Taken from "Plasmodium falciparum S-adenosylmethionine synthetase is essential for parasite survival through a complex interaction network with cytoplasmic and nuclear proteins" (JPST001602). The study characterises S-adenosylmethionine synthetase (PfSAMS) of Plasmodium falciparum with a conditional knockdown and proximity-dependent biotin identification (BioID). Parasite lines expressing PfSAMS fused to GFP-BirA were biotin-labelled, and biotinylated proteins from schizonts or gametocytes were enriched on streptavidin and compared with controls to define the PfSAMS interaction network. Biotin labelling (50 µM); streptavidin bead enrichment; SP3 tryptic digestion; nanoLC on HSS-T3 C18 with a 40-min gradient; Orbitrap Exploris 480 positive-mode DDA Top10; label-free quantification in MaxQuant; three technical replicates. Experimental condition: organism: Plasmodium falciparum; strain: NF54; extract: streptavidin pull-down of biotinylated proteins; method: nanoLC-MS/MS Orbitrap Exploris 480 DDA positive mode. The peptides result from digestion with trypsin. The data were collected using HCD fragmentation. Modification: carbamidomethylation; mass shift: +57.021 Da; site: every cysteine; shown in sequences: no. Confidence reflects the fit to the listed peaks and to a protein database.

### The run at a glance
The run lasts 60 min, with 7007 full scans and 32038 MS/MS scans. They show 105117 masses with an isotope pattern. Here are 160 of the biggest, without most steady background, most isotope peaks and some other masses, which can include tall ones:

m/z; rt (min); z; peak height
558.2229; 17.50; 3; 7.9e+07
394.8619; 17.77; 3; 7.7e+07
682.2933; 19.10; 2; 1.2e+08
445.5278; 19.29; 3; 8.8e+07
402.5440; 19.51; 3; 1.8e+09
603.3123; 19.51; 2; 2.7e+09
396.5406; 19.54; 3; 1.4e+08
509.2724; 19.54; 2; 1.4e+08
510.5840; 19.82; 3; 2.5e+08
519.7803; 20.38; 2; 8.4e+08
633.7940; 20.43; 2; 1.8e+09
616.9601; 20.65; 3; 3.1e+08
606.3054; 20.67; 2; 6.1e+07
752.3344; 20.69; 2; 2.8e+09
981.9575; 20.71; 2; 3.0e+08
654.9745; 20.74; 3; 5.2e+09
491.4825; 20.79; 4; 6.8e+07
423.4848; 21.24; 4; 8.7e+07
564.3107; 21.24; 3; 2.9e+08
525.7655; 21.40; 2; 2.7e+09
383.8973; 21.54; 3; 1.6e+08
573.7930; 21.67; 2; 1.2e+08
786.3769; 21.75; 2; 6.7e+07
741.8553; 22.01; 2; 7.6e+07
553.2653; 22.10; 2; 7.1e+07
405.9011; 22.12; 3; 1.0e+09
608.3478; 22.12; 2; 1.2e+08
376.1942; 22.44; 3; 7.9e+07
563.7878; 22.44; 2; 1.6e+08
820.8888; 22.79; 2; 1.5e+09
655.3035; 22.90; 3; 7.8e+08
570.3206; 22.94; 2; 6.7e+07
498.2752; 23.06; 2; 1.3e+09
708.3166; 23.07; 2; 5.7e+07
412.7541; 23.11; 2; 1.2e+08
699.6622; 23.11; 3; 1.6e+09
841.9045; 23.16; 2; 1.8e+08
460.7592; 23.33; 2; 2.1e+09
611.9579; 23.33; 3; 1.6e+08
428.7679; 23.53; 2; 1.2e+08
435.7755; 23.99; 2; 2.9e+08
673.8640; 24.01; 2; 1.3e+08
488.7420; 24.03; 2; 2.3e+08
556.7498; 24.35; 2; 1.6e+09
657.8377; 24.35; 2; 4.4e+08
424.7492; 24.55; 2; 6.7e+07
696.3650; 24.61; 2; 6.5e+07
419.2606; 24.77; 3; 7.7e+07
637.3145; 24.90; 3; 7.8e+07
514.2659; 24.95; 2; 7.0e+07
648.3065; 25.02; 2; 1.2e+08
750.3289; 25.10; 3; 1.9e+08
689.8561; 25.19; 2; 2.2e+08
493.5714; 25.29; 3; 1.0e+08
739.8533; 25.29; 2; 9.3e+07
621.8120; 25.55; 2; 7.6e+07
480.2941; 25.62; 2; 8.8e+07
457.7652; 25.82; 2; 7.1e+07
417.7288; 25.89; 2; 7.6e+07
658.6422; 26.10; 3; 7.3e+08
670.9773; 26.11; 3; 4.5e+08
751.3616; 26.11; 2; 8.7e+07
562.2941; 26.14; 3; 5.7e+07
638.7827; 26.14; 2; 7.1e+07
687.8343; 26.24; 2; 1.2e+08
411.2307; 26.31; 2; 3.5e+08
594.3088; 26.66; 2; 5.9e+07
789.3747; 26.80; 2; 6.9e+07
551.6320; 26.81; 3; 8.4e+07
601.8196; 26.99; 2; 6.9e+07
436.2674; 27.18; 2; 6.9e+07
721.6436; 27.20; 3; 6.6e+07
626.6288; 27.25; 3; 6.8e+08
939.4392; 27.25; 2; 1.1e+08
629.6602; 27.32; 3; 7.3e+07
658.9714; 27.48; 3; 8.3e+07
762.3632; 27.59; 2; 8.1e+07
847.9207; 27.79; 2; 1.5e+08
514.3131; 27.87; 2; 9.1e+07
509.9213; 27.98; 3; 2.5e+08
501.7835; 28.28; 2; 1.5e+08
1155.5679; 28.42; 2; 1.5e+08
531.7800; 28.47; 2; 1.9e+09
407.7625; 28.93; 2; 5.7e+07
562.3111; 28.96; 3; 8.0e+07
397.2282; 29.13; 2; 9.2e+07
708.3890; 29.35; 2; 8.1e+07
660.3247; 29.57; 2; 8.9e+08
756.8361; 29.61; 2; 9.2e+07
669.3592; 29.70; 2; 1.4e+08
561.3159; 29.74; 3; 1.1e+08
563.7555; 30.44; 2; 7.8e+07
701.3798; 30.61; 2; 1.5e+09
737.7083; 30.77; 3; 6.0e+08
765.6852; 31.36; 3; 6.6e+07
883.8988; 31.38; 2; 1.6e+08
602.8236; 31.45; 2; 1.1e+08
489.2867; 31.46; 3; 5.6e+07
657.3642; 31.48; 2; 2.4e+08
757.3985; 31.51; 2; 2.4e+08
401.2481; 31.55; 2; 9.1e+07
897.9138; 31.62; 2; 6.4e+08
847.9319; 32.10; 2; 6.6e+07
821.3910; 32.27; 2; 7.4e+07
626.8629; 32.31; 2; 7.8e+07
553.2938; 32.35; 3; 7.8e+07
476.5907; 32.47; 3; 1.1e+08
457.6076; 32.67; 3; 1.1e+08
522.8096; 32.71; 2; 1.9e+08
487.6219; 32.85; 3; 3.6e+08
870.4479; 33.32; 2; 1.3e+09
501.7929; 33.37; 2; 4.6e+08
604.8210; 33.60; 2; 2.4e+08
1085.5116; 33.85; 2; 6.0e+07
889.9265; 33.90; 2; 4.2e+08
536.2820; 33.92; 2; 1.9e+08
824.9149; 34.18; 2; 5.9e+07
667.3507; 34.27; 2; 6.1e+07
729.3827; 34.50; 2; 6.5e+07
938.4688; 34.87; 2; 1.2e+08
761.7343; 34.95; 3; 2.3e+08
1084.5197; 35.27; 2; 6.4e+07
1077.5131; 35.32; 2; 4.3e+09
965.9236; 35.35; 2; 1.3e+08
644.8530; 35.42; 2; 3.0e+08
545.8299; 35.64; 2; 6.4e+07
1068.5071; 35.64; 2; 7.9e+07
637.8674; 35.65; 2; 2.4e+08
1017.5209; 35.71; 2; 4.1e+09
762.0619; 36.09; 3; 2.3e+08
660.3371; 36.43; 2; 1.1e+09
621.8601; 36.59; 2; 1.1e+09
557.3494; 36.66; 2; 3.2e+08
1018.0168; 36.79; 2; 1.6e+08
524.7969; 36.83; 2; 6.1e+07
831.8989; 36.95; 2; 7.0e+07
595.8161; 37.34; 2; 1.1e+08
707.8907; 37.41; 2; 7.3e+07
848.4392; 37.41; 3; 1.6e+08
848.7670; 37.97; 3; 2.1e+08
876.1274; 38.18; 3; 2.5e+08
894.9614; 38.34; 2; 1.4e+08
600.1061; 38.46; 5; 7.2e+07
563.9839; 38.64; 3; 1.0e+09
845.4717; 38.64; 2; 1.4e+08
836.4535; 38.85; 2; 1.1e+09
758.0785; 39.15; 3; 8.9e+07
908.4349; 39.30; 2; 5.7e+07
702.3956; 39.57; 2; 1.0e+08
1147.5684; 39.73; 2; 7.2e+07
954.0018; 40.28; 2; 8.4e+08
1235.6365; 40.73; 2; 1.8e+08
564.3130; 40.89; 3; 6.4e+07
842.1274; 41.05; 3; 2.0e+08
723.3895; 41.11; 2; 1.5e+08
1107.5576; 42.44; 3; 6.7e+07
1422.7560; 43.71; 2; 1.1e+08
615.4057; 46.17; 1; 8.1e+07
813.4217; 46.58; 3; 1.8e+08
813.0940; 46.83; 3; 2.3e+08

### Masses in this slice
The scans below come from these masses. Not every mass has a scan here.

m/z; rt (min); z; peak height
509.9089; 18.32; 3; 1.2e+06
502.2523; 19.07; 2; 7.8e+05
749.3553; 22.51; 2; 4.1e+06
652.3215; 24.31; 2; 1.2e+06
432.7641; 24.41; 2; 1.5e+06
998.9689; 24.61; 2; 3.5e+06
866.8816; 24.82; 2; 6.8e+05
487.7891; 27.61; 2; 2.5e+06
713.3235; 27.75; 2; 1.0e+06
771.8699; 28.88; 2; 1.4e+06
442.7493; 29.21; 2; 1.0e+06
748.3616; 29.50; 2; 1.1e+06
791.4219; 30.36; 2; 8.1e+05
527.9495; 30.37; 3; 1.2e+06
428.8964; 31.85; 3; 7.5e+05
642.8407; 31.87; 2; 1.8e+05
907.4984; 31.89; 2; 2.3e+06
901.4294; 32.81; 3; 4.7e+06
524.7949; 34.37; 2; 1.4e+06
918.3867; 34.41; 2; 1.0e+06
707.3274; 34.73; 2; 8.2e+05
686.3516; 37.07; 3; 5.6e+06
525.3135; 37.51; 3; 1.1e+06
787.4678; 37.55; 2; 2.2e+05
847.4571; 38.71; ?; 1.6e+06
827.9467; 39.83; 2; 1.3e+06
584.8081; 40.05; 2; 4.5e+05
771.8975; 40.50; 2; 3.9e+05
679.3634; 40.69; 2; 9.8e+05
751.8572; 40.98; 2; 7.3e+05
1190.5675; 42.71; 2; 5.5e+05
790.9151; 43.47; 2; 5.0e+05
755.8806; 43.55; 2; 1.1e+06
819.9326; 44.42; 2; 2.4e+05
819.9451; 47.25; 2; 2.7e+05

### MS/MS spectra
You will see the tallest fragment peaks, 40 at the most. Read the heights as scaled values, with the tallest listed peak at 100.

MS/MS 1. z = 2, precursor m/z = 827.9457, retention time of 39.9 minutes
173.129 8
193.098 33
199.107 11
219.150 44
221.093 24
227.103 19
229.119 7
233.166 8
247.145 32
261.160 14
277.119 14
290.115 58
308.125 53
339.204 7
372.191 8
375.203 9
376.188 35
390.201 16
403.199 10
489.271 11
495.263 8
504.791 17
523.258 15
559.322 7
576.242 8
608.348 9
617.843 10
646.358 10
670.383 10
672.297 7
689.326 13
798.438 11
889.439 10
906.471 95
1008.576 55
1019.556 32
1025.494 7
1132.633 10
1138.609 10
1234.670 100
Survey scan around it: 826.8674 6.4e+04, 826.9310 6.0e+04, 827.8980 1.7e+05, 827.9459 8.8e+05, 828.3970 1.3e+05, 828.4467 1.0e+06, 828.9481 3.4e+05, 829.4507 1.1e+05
Explained peaks: 559.322: y5 | 646.358: y6 +S | 906.471: y8 +PY | 1019.556: y9 +L | 1132.633: y10 +L | 247.145: b2 +FV | 376.188: b3 +E | 523.258: b4 +F | 889.439: y8-NH3 | 219.150: a2 | 495.263: a4 | 372.191: int(EFL-H2O) | 390.201: int(EFL) | 489.271: int(VEFL) | 576.242: int(PYSNN) | 689.326: int(PYSNNI)
Best hit: FVEFLLPYSNNIAK
Match confidence: confident, 99%
Could also be: none close

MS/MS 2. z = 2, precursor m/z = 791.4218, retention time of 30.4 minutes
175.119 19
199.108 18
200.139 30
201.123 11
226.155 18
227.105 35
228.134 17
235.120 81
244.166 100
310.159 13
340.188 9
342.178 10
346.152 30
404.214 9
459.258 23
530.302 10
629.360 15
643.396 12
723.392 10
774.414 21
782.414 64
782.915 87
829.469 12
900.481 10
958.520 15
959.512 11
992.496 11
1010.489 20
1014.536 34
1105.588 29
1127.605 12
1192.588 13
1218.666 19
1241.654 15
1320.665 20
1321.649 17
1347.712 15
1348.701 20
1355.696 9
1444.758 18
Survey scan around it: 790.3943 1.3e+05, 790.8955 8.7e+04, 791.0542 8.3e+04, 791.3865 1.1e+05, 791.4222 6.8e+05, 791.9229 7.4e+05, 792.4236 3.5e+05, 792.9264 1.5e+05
Explained peaks: 244.166: y2 +PK | 459.258: y4 +SQ | 629.360: y6 +GI | 829.469: y8 +SL | 958.520: y9 +E | 1105.588: y10 +F | 1218.666: y11 +I | 1347.712: y12 +E | 1444.758: y13 +P | 235.120: b2 +HP | 1010.489: b9 | 226.155: y2-H2O | 346.152: b3-H2O | 992.496: b9-H2O | 1192.588: b11-H2O | 1320.665: b12-H2O | 1321.649: b12-NH3 | 782.414: parent-H2O²⁺ | 782.915: parent-NH3²⁺ | 201.123: int(SL) | 340.188: int(PEI)
Best hit: HPEIFESLGISQPK
Match confidence: confident, 99%
Could also be: none close

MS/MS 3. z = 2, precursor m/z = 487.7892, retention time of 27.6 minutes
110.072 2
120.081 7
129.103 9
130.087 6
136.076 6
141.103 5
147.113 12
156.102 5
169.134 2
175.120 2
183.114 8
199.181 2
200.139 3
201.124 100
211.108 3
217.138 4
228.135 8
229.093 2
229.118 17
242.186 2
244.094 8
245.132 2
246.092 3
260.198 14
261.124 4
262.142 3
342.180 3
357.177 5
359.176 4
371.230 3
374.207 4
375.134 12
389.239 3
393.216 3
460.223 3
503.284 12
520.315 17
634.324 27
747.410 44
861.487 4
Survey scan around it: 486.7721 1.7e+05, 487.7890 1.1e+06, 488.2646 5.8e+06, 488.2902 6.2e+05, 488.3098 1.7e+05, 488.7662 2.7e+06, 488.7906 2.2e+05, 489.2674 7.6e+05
Explained peaks: 147.113: y1 +K | 260.198: y2 +L | 520.315: y4 +PY | 861.487: y7 +NNI | 228.135: b2 +LN | 342.180: b3 +N | 129.103: y1-H2O | 130.087: y1-NH3 | 242.186: y2-H2O | 503.284: y4-NH3 | 211.108: b2-NH3 | 200.139: a2 | 374.207: int(IPY) | 136.076: immonium Y
Best hit: LNNIPYLK
Match confidence: confident, 99%
Could also be: none close

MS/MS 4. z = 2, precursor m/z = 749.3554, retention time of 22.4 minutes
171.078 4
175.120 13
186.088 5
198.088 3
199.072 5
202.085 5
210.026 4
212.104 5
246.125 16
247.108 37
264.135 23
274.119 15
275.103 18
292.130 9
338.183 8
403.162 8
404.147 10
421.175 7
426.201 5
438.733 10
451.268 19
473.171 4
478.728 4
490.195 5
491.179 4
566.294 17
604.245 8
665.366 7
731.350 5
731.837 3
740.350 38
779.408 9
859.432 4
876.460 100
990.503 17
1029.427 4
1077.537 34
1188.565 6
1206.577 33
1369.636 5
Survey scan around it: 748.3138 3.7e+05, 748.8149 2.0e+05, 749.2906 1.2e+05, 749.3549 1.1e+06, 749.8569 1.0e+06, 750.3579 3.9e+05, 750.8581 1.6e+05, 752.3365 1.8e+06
Explained peaks: 175.120: y1 +R | 338.183: y2 +Y | 451.268: y3 +I | 566.294: y4 +D | 665.366: y5 +V | 779.408: y6 +N | 876.460: y7 +P | 438.733: y7²⁺ | 990.503: y8 +N | 1077.537: y9 +S | 1206.577: y10 +E | 1369.636: y11 +Y | 292.130: b2 +QY | 421.175: b3 +E | 859.432: y7-NH3 | 1188.565: y10-H2O | 274.119: b2-H2O | 275.103: b2-NH3 | 403.162: b3-H2O | 404.147: b3-NH3 | 490.195: b4-H2O | 491.179: b4-NH3 | 1029.427: b9-H2O | 264.135: a2 | 740.350: parent-H2O²⁺ | 212.104: int(NP) | 426.201: int(PNVD)
Best hit: QYESNPNVDIYR
Match confidence: confident, 99%
Could also be: none close

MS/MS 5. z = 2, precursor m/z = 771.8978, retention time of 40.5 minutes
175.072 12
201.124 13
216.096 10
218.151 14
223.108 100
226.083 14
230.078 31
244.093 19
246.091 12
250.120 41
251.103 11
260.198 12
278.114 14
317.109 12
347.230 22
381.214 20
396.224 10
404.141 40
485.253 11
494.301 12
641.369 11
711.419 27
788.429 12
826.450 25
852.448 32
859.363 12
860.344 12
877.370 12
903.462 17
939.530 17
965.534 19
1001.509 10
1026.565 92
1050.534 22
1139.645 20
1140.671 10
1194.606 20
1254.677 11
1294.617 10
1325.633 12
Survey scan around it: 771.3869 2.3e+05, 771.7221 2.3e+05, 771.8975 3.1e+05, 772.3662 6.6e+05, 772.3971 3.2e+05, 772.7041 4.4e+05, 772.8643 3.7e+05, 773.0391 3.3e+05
Explained peaks: 485.253: y3 +FYR | 711.419: y5 +LL | 826.450: y6 +D | 939.530: y7 +L | 1026.565: y8 +S | 1139.645: y9 +I | 1254.677: y10 +D | 175.072: b2 +SS | 404.141: b4 +ND | 317.109: int(SND)
Best hit: SSNDISLDLLFYR
Match confidence: confident, 99%
Could also be: none close
Probably co-isolated: SYNEFDFFLYAK (2+, m/z 772.36): 218.151: y2 | 251.103: b2 | 381.214: y3 | 494.301: y4 | 641.369: y5 | 903.462: y7 | 1050.534: y8

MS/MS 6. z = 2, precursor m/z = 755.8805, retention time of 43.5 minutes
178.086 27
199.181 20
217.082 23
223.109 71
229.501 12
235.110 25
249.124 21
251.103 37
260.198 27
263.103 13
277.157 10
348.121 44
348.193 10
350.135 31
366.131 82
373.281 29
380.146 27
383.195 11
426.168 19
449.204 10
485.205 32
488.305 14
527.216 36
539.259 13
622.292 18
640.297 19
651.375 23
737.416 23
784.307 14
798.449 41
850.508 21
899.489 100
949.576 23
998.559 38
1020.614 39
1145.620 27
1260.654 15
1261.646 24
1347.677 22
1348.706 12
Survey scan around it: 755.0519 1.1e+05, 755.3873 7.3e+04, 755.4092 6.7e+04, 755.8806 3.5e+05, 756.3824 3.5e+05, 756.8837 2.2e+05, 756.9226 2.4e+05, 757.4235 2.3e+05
Explained peaks: 260.198: y2 +LK | 373.281: y3 +L | 488.305: y4 +D | 651.375: y5 +Y | 798.449: y6 +F | 899.489: y7 +T | 998.559: y8 +V | 1145.620: y9 +F | 1260.654: y10 +D | 1347.677: y11 +S | 251.103: b2 +YS | 366.131: b3 +D | 348.121: b3-H2O | 223.109: a2 | 235.110: int(DF-CO) | 249.124: int(TF) | 263.103: int(DF) | 348.193: int(FVT) | 350.135: int(SDF) | 426.168: int(FYD) | 449.204: int(SDFV) | 527.216: int(TFYD)
Best hit: YSDFVTFYDLLK
Match confidence: confident, 99%
Could also be: none close

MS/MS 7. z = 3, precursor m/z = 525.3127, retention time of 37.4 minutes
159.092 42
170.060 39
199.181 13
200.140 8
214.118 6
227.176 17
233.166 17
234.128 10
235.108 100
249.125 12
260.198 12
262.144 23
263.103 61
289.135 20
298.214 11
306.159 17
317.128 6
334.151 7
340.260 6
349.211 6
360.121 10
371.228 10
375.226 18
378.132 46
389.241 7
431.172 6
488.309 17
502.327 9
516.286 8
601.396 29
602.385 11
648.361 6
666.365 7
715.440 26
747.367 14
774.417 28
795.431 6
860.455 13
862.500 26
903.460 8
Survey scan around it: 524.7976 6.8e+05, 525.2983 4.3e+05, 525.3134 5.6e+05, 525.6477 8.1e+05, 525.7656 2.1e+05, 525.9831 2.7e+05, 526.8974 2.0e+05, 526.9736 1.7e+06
Explained peaks: 262.144: y2 +DK | 375.226: y3 +I | 488.309: y4 +L | 601.396: y5 +L | 747.367: b6 | 860.455: b7 +L | 233.166: a2
Best hit: FLNKDELILLIDK
Match confidence: confident, 99%
Could also be: none close

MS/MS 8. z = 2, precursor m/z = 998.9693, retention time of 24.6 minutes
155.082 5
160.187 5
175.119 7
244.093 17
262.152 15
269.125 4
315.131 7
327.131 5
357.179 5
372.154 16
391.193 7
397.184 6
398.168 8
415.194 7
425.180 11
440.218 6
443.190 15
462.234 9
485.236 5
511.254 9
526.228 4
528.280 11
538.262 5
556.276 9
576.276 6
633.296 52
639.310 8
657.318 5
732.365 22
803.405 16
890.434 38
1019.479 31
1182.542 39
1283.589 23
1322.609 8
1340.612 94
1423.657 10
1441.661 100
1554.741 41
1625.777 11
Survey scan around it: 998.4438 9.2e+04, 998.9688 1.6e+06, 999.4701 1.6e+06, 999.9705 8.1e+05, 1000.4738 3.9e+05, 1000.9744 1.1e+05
Explained peaks: 576.276: y4 | 1182.542: y9 | 244.093: b2 +EN | 528.280: b5 +GKV | 511.254: b5-NH3
Best hit: ENGKVTGEEEGKYHYEK
Match confidence: possible, 60%
Could also be: none close

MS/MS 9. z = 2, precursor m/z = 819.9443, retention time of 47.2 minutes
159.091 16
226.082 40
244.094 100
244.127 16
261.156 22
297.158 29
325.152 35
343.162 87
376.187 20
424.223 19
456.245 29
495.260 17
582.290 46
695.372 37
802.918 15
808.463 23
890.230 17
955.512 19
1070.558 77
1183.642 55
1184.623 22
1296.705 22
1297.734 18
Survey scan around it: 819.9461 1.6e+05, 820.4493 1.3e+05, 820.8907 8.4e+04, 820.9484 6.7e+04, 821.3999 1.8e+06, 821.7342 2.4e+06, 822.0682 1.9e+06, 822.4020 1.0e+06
Explained peaks: 261.156: y2 +NK | 424.223: y3 +Y | 495.260: y4 +A | 582.290: y5 +S | 695.372: y6 +I | 808.463: y7 +L | 955.512: y8 +F | 1070.558: y9 +D | 1183.642: y10 +I | 1296.705: y11 +L | 244.094: b2 +EN | 343.162: b3 +V | 456.245: b4 +L | 244.127: y2-NH3 | 226.082: b2-H2O | 325.152: b3-H2O | 376.187: int(IDF)
Best hit: ENVLIDFLISAYNK
Match confidence: confident, 99%
Could also be: none close

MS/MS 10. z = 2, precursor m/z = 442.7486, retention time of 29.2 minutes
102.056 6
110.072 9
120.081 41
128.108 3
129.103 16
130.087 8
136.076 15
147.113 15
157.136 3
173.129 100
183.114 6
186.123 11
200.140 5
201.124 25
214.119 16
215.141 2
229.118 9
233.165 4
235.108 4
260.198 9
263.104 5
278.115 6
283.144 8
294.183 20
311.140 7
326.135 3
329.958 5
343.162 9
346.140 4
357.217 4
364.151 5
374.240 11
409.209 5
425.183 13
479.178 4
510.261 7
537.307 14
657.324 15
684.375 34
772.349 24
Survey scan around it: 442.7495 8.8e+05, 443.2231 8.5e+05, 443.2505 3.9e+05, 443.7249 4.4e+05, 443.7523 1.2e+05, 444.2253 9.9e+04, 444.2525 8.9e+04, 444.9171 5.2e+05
Explained peaks: none made
Best hit: no confident match

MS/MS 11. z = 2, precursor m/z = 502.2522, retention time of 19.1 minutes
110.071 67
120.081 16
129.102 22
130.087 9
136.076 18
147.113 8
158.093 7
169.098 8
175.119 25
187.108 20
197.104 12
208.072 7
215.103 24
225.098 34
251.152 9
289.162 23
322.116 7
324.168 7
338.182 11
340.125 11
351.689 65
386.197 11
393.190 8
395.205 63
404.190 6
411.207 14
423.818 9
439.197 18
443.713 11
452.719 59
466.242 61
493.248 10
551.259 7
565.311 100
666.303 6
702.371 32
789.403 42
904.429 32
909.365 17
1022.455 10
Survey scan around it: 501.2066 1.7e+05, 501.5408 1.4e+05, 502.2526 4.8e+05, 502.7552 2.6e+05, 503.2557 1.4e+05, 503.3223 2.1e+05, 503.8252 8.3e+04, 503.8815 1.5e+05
Explained peaks: 175.119: y1 +R | 338.182: y2 +Y | 466.242: y3 +Q | 565.311: y4 +V | 702.371: y5 +H | 351.689: y5²⁺ | 789.403: y6 +S | 395.205: y6²⁺ | 904.429: y7 +D | 452.719: y7²⁺ | 215.103: b2 +VD | 439.197: b4 +SH | 158.093: y1-NH3 | 386.197: y6-H2O²⁺ | 443.713: y7-H2O²⁺ | 187.108: a2 | 493.248: parent-H2O²⁺ | 197.104: int(SH-CO) | 225.098: int(SH) | 322.116: int(DSH-H2O) | 324.168: int(SHV) | 340.125: int(DSH) | 110.071: immonium H | 136.076: immonium Y
Best hit: VDSHVQYR
Match confidence: confident, 99%
Could also be: none close

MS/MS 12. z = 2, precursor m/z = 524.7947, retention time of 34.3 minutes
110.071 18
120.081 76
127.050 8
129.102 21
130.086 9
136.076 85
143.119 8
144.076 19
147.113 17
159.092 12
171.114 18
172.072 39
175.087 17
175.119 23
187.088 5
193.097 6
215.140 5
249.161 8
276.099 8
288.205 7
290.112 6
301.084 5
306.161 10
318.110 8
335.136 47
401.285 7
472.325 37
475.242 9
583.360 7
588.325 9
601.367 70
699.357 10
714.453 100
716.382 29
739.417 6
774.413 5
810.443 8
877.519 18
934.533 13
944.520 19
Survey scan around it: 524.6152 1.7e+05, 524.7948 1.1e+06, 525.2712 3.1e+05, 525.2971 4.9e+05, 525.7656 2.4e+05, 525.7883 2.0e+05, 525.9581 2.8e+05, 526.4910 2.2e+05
Explained peaks: 175.119: y1 +R | 288.205: y2 +L | 401.285: y3 +L | 472.325: y4 +A | 601.367: y5 +E | 714.453: y6 +L | 877.519: y7 +Y | 934.533: y8 +G | 172.072: b2 +NG | 335.136: b3 +Y | 583.360: y5-H2O | 318.110: b3-NH3 | 144.076: a2 | 136.076: immonium Y
Best hit: NGYLEALLR
Match confidence: confident, 99%
Could also be: none close

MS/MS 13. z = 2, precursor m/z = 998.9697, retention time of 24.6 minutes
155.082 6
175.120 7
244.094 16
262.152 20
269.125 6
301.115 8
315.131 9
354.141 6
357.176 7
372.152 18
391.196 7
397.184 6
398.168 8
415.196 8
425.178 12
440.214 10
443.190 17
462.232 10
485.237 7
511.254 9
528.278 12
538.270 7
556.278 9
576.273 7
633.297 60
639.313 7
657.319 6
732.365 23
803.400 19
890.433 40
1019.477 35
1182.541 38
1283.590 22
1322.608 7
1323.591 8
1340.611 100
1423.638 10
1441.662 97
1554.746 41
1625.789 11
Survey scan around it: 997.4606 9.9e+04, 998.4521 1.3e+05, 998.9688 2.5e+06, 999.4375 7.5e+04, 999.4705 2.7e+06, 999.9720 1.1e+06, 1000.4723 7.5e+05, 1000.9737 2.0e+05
Explained peaks: 576.273: y4 | 1182.541: y9 | 244.094: b2 +EN | 301.115: b3 +G | 528.278: b5 +KV | 511.254: b5-NH3
Best hit: ENGKVTGEEEGKYHYEK
Match confidence: possible, 55%
Could also be: none close

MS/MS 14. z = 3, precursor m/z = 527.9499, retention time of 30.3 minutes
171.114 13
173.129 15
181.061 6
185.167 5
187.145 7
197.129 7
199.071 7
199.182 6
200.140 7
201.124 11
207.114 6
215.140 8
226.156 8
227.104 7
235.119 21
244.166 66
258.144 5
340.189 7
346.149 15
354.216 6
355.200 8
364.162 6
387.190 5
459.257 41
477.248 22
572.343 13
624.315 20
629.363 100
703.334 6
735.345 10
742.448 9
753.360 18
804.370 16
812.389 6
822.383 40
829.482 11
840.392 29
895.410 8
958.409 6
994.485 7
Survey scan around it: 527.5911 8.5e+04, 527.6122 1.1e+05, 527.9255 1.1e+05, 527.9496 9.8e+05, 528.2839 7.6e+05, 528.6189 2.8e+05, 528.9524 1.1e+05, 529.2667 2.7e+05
Same neutral mass as scan 2, in a different charge state and at about the same time. Recurring here: that scan's b2, y2, y4, y6 and y8.
Explained peaks: 244.166: y2 +PK | 459.257: y4 +SQ | 572.343: y5 +I | 629.363: y6 +G | 742.448: y7 +L | 829.482: y8 +S | 235.119: b2 +HP | 364.162: b3 +E | 477.248: b4 +I | 624.315: b5 +F | 753.360: b6 +E | 840.392: b7 +S | 226.156: y2-H2O | 354.216: y3-H2O | 355.200: y3-NH3 | 346.149: b3-H2O | 735.345: b6-H2O | 822.383: b7-H2O | 171.114: int(LG) | 173.129: int(SL-CO) | 201.124: int(SL) | 227.104: int(PE) | 258.144: int(SLG) | 340.189: int(PEI) | 387.190: int(ESLG) | 703.334: int(PEIFES)
Best hit: HPEIFESLGISQPK
Match confidence: confident, 99%
Could also be: none close

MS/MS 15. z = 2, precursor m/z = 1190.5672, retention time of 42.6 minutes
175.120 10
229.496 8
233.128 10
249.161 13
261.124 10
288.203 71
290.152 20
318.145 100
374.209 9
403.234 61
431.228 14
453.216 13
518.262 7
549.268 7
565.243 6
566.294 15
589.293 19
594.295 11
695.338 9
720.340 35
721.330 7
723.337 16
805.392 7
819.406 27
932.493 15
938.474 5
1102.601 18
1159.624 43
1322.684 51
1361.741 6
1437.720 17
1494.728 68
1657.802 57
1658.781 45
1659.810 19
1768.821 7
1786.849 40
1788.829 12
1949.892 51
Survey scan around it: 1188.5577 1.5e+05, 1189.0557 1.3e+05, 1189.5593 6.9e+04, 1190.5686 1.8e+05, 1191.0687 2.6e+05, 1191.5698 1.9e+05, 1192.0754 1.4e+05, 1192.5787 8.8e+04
Explained peaks: 175.120: y1 +R | 288.203: y2 +L | 403.234: y3 +D | 518.262: y4 +D | 589.293: y5 +A | 720.340: y6 +M | 819.406: y7 +V | 932.493: y8 +I | 1102.601: y10 +GL | 1159.624: y11 +G | 1322.684: y12 +Y | 1437.720: y13 +D | 1494.728: y14 +G | 1657.802: y15 +Y | 1786.849: y16 +E | 1949.892: y17 +Y | 318.145: b3 +GPY | 431.228: b4 +I | 594.295: b5 +Y | 723.337: b6 +E | 1768.821: y16-H2O | 290.152: a3 | 695.338: a6 | 233.128: int(PY-CO) | 261.124: int(PY) | 374.209: int(PYI)
Best hit: GPYIYEYGDYGGLIVMADDLR
Match confidence: confident, 99%
Could also be: none close

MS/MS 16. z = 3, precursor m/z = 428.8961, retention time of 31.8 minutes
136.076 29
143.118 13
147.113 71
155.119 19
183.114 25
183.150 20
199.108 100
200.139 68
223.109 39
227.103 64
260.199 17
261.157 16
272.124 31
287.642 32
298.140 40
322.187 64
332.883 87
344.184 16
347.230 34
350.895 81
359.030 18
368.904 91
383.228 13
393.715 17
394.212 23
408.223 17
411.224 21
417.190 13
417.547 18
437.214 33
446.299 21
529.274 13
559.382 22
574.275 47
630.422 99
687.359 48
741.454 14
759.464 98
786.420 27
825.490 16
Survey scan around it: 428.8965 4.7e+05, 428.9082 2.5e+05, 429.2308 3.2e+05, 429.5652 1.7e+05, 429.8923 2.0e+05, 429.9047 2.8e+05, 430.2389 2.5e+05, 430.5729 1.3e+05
Explained peaks: 322.187: y2 +FR | 437.214: y3 +D | 574.275: y4 +H | 287.642: y4²⁺ | 687.359: y5 +L | 344.184: y5²⁺ | 786.420: y6 +V | 393.715: y6²⁺ | 529.274: y9²⁺ +GDV | 200.139: a2 | 272.124: int(GDV)
Best hit: NLGDVVLHDFR
Match confidence: confident, 99%
Could also be: none close

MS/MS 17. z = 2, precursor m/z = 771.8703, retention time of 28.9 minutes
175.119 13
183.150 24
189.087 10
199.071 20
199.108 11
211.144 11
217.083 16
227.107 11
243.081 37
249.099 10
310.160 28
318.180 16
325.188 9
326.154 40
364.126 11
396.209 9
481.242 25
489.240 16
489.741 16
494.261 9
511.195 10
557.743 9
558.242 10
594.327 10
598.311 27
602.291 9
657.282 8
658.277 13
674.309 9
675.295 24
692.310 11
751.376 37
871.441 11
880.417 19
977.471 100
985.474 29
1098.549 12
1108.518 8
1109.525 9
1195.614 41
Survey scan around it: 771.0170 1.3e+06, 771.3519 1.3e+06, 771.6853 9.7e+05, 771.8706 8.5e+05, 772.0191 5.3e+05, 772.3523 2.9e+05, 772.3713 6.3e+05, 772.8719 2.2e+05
Explained peaks: 318.180: y3 +GNK | 481.242: y4 +Y | 594.327: y5 +I | 871.441: y7 +NY | 985.474: y8 +N | 1195.614: y10 +PL | 598.311: y10²⁺ | 217.083: b2 +ES | 199.071: b2-H2O | 189.087: a2 | 325.188: int(PLN) | 602.291: int(PLNNY)
Best hit: ESMPLNNYIYGNK
Match confidence: confident, 99%
Could also be: none close

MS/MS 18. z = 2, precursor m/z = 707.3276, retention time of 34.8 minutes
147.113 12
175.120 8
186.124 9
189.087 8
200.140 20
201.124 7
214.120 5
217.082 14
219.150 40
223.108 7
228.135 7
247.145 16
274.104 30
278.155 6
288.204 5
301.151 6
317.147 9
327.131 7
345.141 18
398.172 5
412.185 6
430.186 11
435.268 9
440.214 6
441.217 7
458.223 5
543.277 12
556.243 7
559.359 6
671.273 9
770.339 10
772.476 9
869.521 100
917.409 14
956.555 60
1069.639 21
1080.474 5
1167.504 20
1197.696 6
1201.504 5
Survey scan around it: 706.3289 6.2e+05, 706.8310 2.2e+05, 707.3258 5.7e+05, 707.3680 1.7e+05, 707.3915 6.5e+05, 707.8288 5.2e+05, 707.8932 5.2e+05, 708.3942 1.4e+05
Explained peaks: 147.113: y1 +K | 278.155: y2 +M | 441.217: y3 +Y | 556.243: y4 +D | 671.273: y5 +D | 770.339: y6 +V | 917.409: y7 +F | 1080.474: y8 +Y | 1167.504: y9 +S | 247.145: b2 +VF | 327.131: y5-H2O²⁺ | 219.150: a2 | 398.172: int(FSY)
Best hit: VFSYFVDDYMK
Match confidence: confident, 99%
Could also be: none close

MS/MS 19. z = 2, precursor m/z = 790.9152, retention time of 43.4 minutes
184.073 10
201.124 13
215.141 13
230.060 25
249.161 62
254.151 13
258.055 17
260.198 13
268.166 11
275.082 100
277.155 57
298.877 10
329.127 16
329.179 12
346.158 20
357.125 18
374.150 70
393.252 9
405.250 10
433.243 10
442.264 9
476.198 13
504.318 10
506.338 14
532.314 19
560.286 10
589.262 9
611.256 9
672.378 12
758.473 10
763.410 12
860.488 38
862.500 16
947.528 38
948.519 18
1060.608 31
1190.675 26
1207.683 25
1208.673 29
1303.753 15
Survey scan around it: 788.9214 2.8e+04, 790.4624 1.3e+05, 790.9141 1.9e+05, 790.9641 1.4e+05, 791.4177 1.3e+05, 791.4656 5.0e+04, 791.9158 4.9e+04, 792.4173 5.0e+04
Explained peaks: 860.488: y7 | 947.528: y8 +S | 1060.608: y9 +L | 1207.683: y10 +F | 275.082: b2 +CN | 374.150: b3 +V | 258.055: b2-NH3 | 357.125: b3-NH3 | 346.158: a3 | 201.124: int(LS)
Best hit: CNVFLSPFNILEK
Match confidence: probable, 90%
Could also be: none close

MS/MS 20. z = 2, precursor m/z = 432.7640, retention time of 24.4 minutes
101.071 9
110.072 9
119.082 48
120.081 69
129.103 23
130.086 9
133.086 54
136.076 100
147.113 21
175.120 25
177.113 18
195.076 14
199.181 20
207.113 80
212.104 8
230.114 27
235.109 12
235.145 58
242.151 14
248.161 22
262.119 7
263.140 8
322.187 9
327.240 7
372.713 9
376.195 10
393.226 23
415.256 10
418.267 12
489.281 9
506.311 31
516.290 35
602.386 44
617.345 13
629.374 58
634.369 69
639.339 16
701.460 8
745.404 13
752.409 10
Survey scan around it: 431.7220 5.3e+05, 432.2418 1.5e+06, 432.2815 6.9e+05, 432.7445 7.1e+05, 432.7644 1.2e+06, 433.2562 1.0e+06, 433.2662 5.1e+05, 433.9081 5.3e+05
Explained peaks: 147.113: y1 +K | 248.161: y2 +T | 418.267: y4 +GI | 602.386: y6 +AI | 701.460: y7 +V | 263.140: b2 +YV | 129.103: y1-H2O | 130.086: y1-NH3 | 235.145: a2 | 242.151: int(AIG) | 136.076: immonium Y
Best hit: YVAIGITK
Match confidence: confident, 99%
Could also be: none close

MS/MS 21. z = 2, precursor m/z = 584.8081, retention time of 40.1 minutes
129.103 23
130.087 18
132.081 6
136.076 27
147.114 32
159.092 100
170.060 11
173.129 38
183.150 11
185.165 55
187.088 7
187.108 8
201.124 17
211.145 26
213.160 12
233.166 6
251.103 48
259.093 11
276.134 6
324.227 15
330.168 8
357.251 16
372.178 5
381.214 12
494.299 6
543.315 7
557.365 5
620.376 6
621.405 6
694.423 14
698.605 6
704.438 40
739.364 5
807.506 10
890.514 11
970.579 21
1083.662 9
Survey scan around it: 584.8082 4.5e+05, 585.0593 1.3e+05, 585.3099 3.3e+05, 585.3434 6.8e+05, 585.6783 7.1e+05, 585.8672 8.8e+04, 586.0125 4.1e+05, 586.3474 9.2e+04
Explained peaks: 147.114: y1 +K | 381.214: y3 +FS | 494.299: y4 +I | 704.438: y6 +PL | 890.514: y7 +W | 129.103: y1-H2O | 130.087: y1-NH3 | 251.103: a2 | 183.150: int(PL-CO) | 211.145: int(PL) | 324.227: int(PLI) | 136.076: immonium Y | 159.092: immonium W
Best hit: DYWPLIFSK
Match confidence: confident, 99%
Could also be: none close
Probably co-isolated: IVSIEEIYLHSLPIK (3+, m/z 585.34): 213.160: b2 | 357.251: y3 | 557.365: y5 | 694.423: y6 | 807.506: y7 | 970.579: y8 | 1083.662: y9

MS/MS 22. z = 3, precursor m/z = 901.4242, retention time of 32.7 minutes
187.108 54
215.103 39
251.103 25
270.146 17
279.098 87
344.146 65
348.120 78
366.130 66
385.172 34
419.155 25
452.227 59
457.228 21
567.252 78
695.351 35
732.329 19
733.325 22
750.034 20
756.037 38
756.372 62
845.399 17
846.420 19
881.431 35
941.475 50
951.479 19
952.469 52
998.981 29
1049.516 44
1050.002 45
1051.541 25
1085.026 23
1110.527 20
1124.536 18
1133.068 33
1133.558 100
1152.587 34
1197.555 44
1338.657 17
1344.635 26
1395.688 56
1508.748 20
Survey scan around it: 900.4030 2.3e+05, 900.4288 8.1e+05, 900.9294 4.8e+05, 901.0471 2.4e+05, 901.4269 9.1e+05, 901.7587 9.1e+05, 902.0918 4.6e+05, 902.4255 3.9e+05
Explained peaks: none made
Best hit: unassigned

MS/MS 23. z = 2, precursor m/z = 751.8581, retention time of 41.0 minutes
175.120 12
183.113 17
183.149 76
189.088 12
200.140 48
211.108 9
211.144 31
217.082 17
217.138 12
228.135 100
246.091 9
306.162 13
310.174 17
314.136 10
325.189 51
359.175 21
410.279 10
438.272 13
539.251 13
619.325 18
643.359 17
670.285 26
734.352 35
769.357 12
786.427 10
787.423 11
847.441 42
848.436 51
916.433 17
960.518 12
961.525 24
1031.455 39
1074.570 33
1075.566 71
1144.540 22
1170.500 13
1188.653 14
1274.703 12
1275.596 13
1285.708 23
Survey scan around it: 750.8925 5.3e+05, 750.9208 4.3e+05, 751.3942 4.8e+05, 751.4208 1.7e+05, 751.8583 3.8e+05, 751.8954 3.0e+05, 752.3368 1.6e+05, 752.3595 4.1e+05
Explained peaks: 310.174: y2 +YK | 539.251: y4 +ND | 670.285: y5 +M | 769.357: y6 +V | 916.433: y7 +F | 1031.455: y8 +D | 1144.540: y9 +L | 1275.596: y10 +M | 228.135: b2 +IN | 359.175: b3 +M | 734.352: b6 +LDF | 211.108: b2-NH3 | 200.140: a2
Best hit: INMLDFVMNDYK
Match confidence: confident, 99%
Could also be: none close

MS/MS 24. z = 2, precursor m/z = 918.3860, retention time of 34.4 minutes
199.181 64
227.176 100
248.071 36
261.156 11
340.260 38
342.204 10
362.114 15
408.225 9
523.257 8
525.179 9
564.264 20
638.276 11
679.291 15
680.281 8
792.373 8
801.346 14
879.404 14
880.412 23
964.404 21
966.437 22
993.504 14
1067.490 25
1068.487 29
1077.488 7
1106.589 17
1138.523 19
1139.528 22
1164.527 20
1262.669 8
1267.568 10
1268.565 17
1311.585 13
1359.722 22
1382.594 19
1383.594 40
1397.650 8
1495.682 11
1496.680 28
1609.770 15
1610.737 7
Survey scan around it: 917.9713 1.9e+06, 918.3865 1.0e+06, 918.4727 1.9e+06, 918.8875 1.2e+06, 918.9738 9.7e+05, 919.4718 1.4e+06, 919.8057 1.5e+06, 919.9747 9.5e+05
Explained peaks: 261.156: y2 +NK | 408.225: y3 +F | 523.257: y4 +D | 638.276: y5 +D | 801.346: y6 +Y | 964.404: y7 +Y | 1077.488: y8 +I | 1164.527: y9 +S | 1311.585: y10 +F | 248.071: b2 +SC | 362.114: b3 +N | 525.179: b4 +Y
Best hit: SCNYFSIYYDDFNK
Match confidence: confident, 99%
Could also be: none close
Probably co-isolated: ILLLDEATSSLDSNSEK (2+, m/z 917.97): 227.176: b2 | 340.260: b3 | 564.264: y5 | 679.291: y6 | 792.373: y7 | 879.404: y8 | 966.437: y9 | 1067.490: y10 | 1138.523: y11 | 1267.568: y12 | 1382.594: y13 | 1495.682: y14

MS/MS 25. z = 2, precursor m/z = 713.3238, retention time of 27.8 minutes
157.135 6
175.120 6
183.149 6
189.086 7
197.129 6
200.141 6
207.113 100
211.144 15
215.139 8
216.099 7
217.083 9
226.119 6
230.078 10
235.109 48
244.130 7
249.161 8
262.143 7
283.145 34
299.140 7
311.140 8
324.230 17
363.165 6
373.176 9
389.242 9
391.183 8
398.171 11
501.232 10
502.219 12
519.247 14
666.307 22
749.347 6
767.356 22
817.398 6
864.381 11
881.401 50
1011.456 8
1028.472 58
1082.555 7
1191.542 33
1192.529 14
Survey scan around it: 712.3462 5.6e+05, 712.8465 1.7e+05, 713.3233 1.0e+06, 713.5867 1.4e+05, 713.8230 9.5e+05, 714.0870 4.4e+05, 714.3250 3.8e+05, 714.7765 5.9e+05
Explained peaks: 262.143: y2 +DK | 391.183: y3 +E | 519.247: y4 +Q | 666.307: y5 +F | 767.356: y6 +T | 881.401: y7 +N | 1028.472: y8 +F | 1191.542: y9 +Y | 235.109: b2 +AY | 398.171: b3 +Y | 244.130: y2-H2O | 373.176: y3-H2O | 501.232: y4-H2O | 502.219: y4-NH3 | 749.347: y6-H2O | 864.381: y7-NH3 | 1011.456: y8-NH3 | 207.113: a2 | 216.099: int(NT) | 283.145: int(YF-CO) | 311.140: int(YF) | 363.165: int(FNT)
Best hit: AYYFNTFQEDK
Match confidence: confident, 99%
Could also be: none close

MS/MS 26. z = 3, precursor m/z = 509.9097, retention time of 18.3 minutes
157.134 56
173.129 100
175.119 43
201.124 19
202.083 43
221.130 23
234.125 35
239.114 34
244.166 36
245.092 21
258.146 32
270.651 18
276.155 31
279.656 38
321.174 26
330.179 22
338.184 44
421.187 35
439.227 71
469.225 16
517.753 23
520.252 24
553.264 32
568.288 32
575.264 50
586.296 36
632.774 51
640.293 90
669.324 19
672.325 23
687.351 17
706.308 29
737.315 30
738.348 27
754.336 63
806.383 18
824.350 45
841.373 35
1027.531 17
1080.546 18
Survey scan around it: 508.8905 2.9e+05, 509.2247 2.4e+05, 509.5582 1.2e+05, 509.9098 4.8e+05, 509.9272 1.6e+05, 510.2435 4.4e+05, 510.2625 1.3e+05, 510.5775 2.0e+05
Explained peaks: 276.155: y2 +EK | 553.264: y4 +NY | 640.293: y5 +S | 754.336: y6 +N | 841.373: y7 +S | 421.187: y7²⁺ | 201.124: b2 +SL | 338.184: b3 +H | 439.227: b4 +T | 586.296: b5 +F | 687.351: b6 +T | 258.146: y2-H2O | 737.315: y6-NH3 | 824.350: y7-NH3 | 568.288: b5-H2O | 669.324: b6-H2O | 173.129: a2 | 202.083: int(SN) | 239.114: int(HT)
Best hit: SLHTFTSNSNYEK
Match confidence: confident, 99%
Could also be: none close

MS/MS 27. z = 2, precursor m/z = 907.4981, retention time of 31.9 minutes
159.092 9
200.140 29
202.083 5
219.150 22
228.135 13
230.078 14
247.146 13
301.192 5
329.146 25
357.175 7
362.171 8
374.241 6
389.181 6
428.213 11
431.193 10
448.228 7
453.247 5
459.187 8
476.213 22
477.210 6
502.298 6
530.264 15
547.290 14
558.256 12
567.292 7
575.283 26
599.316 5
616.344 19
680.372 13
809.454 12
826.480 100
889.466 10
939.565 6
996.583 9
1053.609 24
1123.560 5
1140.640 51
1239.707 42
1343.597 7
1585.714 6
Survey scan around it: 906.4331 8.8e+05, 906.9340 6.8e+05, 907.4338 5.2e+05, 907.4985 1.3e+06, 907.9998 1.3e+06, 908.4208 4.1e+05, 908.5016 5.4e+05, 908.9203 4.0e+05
Explained peaks: 374.241: y3 +NIK | 502.298: y4 +Q | 616.344: y5 +N | 826.480: y7 +PI | 939.565: y8 +I | 996.583: y9 +G | 1053.609: y10 +G | 1140.640: y11 +S | 1239.707: y12 +V | 247.146: b2 +FV | 362.171: b3 +D | 476.213: b4 +N | 575.283: b5 +V | 599.316: y5-NH3 | 809.454: y7-NH3 | 459.187: b4-NH3 | 558.256: b5-NH3 | 219.150: a2 | 547.290: a5 | 200.140: int(IN-CO) | 202.083: int(SGG) | 228.135: int(IN) | 230.078: int(DN) | 329.146: int(VDN) | 428.213: int(VDNV) | 453.247: int(PINQ) | 567.292: int(PINQN) | 680.372: int(PINQNI)
Best hit: FVDNVVSGGIPINQNIK
Match confidence: confident, 99%
Could also be: none close

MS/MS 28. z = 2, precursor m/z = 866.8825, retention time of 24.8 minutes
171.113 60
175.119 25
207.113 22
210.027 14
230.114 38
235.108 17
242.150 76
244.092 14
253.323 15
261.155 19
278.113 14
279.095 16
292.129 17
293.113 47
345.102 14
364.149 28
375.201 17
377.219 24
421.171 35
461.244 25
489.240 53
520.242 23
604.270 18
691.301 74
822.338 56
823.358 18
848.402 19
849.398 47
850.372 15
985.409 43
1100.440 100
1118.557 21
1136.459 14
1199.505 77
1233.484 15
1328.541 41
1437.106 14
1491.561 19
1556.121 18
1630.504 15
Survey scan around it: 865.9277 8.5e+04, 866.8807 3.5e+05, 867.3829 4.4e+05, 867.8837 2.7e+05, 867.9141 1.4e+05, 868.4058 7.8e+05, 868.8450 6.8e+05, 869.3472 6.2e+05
Explained peaks: 261.155: y2 +NK | 375.201: y3 +N | 489.240: y4 +N | 604.270: y5 +D | 691.301: y6 +S | 822.338: y7 +M | 985.409: y8 +Y | 1100.440: y9 +D | 1199.505: y10 +V | 1328.541: y11 +E | 171.113: b2 +IG | 242.150: b3 +A | 207.113: int(AY-CO) | 235.108: int(AY) | 279.095: int(DY) | 292.129: int(GAY) | 293.113: int(YE) | 364.149: int(AYE) | 421.171: int(GAYE)
Best hit: IGAYEVDYMSDNNNK
Match confidence: confident, 99%
Could also be: none close

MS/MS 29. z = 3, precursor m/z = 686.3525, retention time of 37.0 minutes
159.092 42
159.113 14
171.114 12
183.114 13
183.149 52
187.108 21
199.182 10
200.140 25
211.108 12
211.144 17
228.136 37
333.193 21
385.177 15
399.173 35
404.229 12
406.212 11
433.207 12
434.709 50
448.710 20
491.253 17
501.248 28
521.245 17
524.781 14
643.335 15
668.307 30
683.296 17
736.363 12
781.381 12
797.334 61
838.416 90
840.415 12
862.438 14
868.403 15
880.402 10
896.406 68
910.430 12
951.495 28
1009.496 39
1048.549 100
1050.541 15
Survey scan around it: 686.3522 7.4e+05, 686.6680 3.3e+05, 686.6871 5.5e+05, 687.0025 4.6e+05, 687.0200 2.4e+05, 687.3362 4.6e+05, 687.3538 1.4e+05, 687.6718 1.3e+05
Explained peaks: 406.212: y3 +QMK | 521.245: y4 +D | 668.307: y5 +F | 781.381: y6 +L | 838.416: y7 +G | 951.495: y8 +I | 1048.549: y9 +P | 524.781: y9²⁺ | 187.108: b2 +VS | 683.296: b6 | 797.334: b7 +N | 399.173: b7²⁺ | 896.406: b8 +V | 448.710: b8²⁺ | 1009.496: b9 +L | 159.113: a2 | 171.114: int(IG) | 183.149: int(LP-CO) | 211.144: int(LP) | 433.207: int(GLFD)
Best hit: VSCAQHNVLPIGLFDQMK
Match confidence: confident, 99%
Could also be: none close

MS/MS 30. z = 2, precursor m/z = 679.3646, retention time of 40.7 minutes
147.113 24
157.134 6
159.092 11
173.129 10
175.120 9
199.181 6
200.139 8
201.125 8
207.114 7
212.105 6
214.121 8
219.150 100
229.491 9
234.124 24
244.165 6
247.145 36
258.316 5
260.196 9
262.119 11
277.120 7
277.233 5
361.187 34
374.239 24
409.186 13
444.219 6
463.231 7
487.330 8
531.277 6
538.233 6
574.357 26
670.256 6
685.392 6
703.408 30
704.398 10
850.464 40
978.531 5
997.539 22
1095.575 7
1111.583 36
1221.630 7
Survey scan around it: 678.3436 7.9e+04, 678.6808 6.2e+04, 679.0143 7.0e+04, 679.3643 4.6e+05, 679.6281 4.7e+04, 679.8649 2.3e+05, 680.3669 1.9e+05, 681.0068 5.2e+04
Explained peaks: 147.113: y1 +K | 260.196: y2 +I | 374.239: y3 +N | 487.330: y4 +I | 574.357: y5 +S | 703.408: y6 +E | 850.464: y7 +F | 997.539: y8 +F | 1111.583: y9 +N | 247.145: b2 +FV | 361.187: b3 +N | 685.392: y6-H2O | 219.150: a2 | 173.129: int(SI-CO) | 201.125: int(SI) | 214.121: int(VN) | 234.124: int(NF-CO) | 262.119: int(NF) | 277.120: int(FE) | 409.186: int(NFF) | 538.233: int(NFFE)
Best hit: FVNFFESINIK
Match confidence: confident, 99%
Could also be: none close

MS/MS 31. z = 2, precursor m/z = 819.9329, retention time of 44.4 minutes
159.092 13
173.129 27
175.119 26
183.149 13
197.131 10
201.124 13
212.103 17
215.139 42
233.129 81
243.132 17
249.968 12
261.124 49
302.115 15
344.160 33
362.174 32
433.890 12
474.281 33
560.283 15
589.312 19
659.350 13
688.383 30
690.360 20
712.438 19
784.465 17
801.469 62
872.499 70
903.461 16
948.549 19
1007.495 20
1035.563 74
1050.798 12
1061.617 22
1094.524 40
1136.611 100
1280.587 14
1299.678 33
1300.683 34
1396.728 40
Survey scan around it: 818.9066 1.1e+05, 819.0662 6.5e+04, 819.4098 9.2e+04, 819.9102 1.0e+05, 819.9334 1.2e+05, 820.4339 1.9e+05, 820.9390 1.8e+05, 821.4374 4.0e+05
Explained peaks: 175.119: y1 +R | 474.281: y3 +WI | 589.312: y4 +D | 688.383: y5 +V | 801.469: y6 +L | 872.499: y7 +A | 1035.563: y8 +Y | 1136.611: y9 +T | 1299.678: y10 +Y | 1396.728: y11 +P | 243.132: b2 +EL | 690.360: y11-NH3²⁺ | 215.139: a2 | 233.129: int(PY-CO) | 261.124: int(PY) | 302.115: int(DW) | 344.160: int(PYT-H2O) | 362.174: int(PYT) | 159.092: immonium W | 1300.683: y10 iso1
Best hit: ELPYTYALVDWIR
Match confidence: confident, 99%
Could also be: none close

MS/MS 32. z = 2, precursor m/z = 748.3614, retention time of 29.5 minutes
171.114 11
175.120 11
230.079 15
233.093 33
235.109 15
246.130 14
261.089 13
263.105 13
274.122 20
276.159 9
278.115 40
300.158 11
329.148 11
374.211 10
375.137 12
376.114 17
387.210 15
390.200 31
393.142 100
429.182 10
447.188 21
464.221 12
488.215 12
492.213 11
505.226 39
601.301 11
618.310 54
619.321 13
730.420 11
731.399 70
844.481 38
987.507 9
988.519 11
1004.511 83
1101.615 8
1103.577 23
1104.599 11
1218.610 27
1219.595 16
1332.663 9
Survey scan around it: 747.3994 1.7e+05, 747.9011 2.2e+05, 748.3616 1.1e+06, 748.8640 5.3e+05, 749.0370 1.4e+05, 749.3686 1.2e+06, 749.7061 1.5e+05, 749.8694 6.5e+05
Explained peaks: 276.159: y2 +EK | 390.200: y3 +N | 505.226: y4 +D | 618.310: y5 +L | 731.399: y6 +I | 844.481: y7 +I | 1004.511: y8 +C | 1103.577: y9 +V | 1218.610: y10 +D | 1332.663: y11 +N | 278.115: b2 +YN | 393.142: b3 +D | 492.213: b4 +V | 601.301: y10-NH3²⁺ | 261.089: b2-NH3 | 375.137: b3-H2O | 376.114: b3-NH3 | 230.079: int(ND) | 246.130: int(CI-CO) | 274.122: int(CI) | 329.148: int(NDV) | 387.210: int(CII)
Best hit: YNDVCIILDNEK
Match confidence: confident, 99%
Could also be: none close

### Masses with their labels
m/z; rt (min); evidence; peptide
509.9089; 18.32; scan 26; SLHTFTSNSNYEK
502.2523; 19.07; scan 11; VDSHVQYR
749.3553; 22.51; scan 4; QYESNPNVDIYR
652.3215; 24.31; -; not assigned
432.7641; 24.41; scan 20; YVAIGITK
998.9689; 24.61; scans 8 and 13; ENGKVTGEEEGKYHYEK (uncertain)
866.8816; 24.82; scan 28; IGAYEVDYMSDNNNK
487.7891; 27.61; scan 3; LNNIPYLK
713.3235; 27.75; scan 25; AYYFNTFQEDK
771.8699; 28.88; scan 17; ESMPLNNYIYGNK
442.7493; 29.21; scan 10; not assigned
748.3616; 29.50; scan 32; YNDVCIILDNEK
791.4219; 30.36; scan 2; HPEIFESLGISQPK
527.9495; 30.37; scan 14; HPEIFESLGISQPK
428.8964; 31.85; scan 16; NLGDVVLHDFR
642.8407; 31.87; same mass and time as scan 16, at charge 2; NLGDVVLHDFR
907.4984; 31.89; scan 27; FVDNVVSGGIPINQNIK
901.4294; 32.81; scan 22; not assigned
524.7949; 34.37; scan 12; NGYLEALLR
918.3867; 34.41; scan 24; SCNYFSIYYDDFNK
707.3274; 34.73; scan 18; VFSYFVDDYMK
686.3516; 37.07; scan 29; VSCAQHNVLPIGLFDQMK
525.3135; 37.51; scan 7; FLNKDELILLIDK
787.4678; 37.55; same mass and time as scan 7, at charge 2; FLNKDELILLIDK
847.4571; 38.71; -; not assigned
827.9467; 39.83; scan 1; FVEFLLPYSNNIAK
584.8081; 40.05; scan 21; DYWPLIFSK
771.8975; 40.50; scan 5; SSNDISLDLLFYR
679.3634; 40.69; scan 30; FVNFFESINIK
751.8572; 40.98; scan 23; INMLDFVMNDYK
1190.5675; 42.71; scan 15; GPYIYEYGDYGGLIVMADDLR
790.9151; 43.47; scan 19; CNVFLSPFNILEK
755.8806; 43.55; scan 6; YSDFVTFYDLLK
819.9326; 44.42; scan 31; ELPYTYALVDWIR
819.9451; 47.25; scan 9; ENVLIDFLISAYNK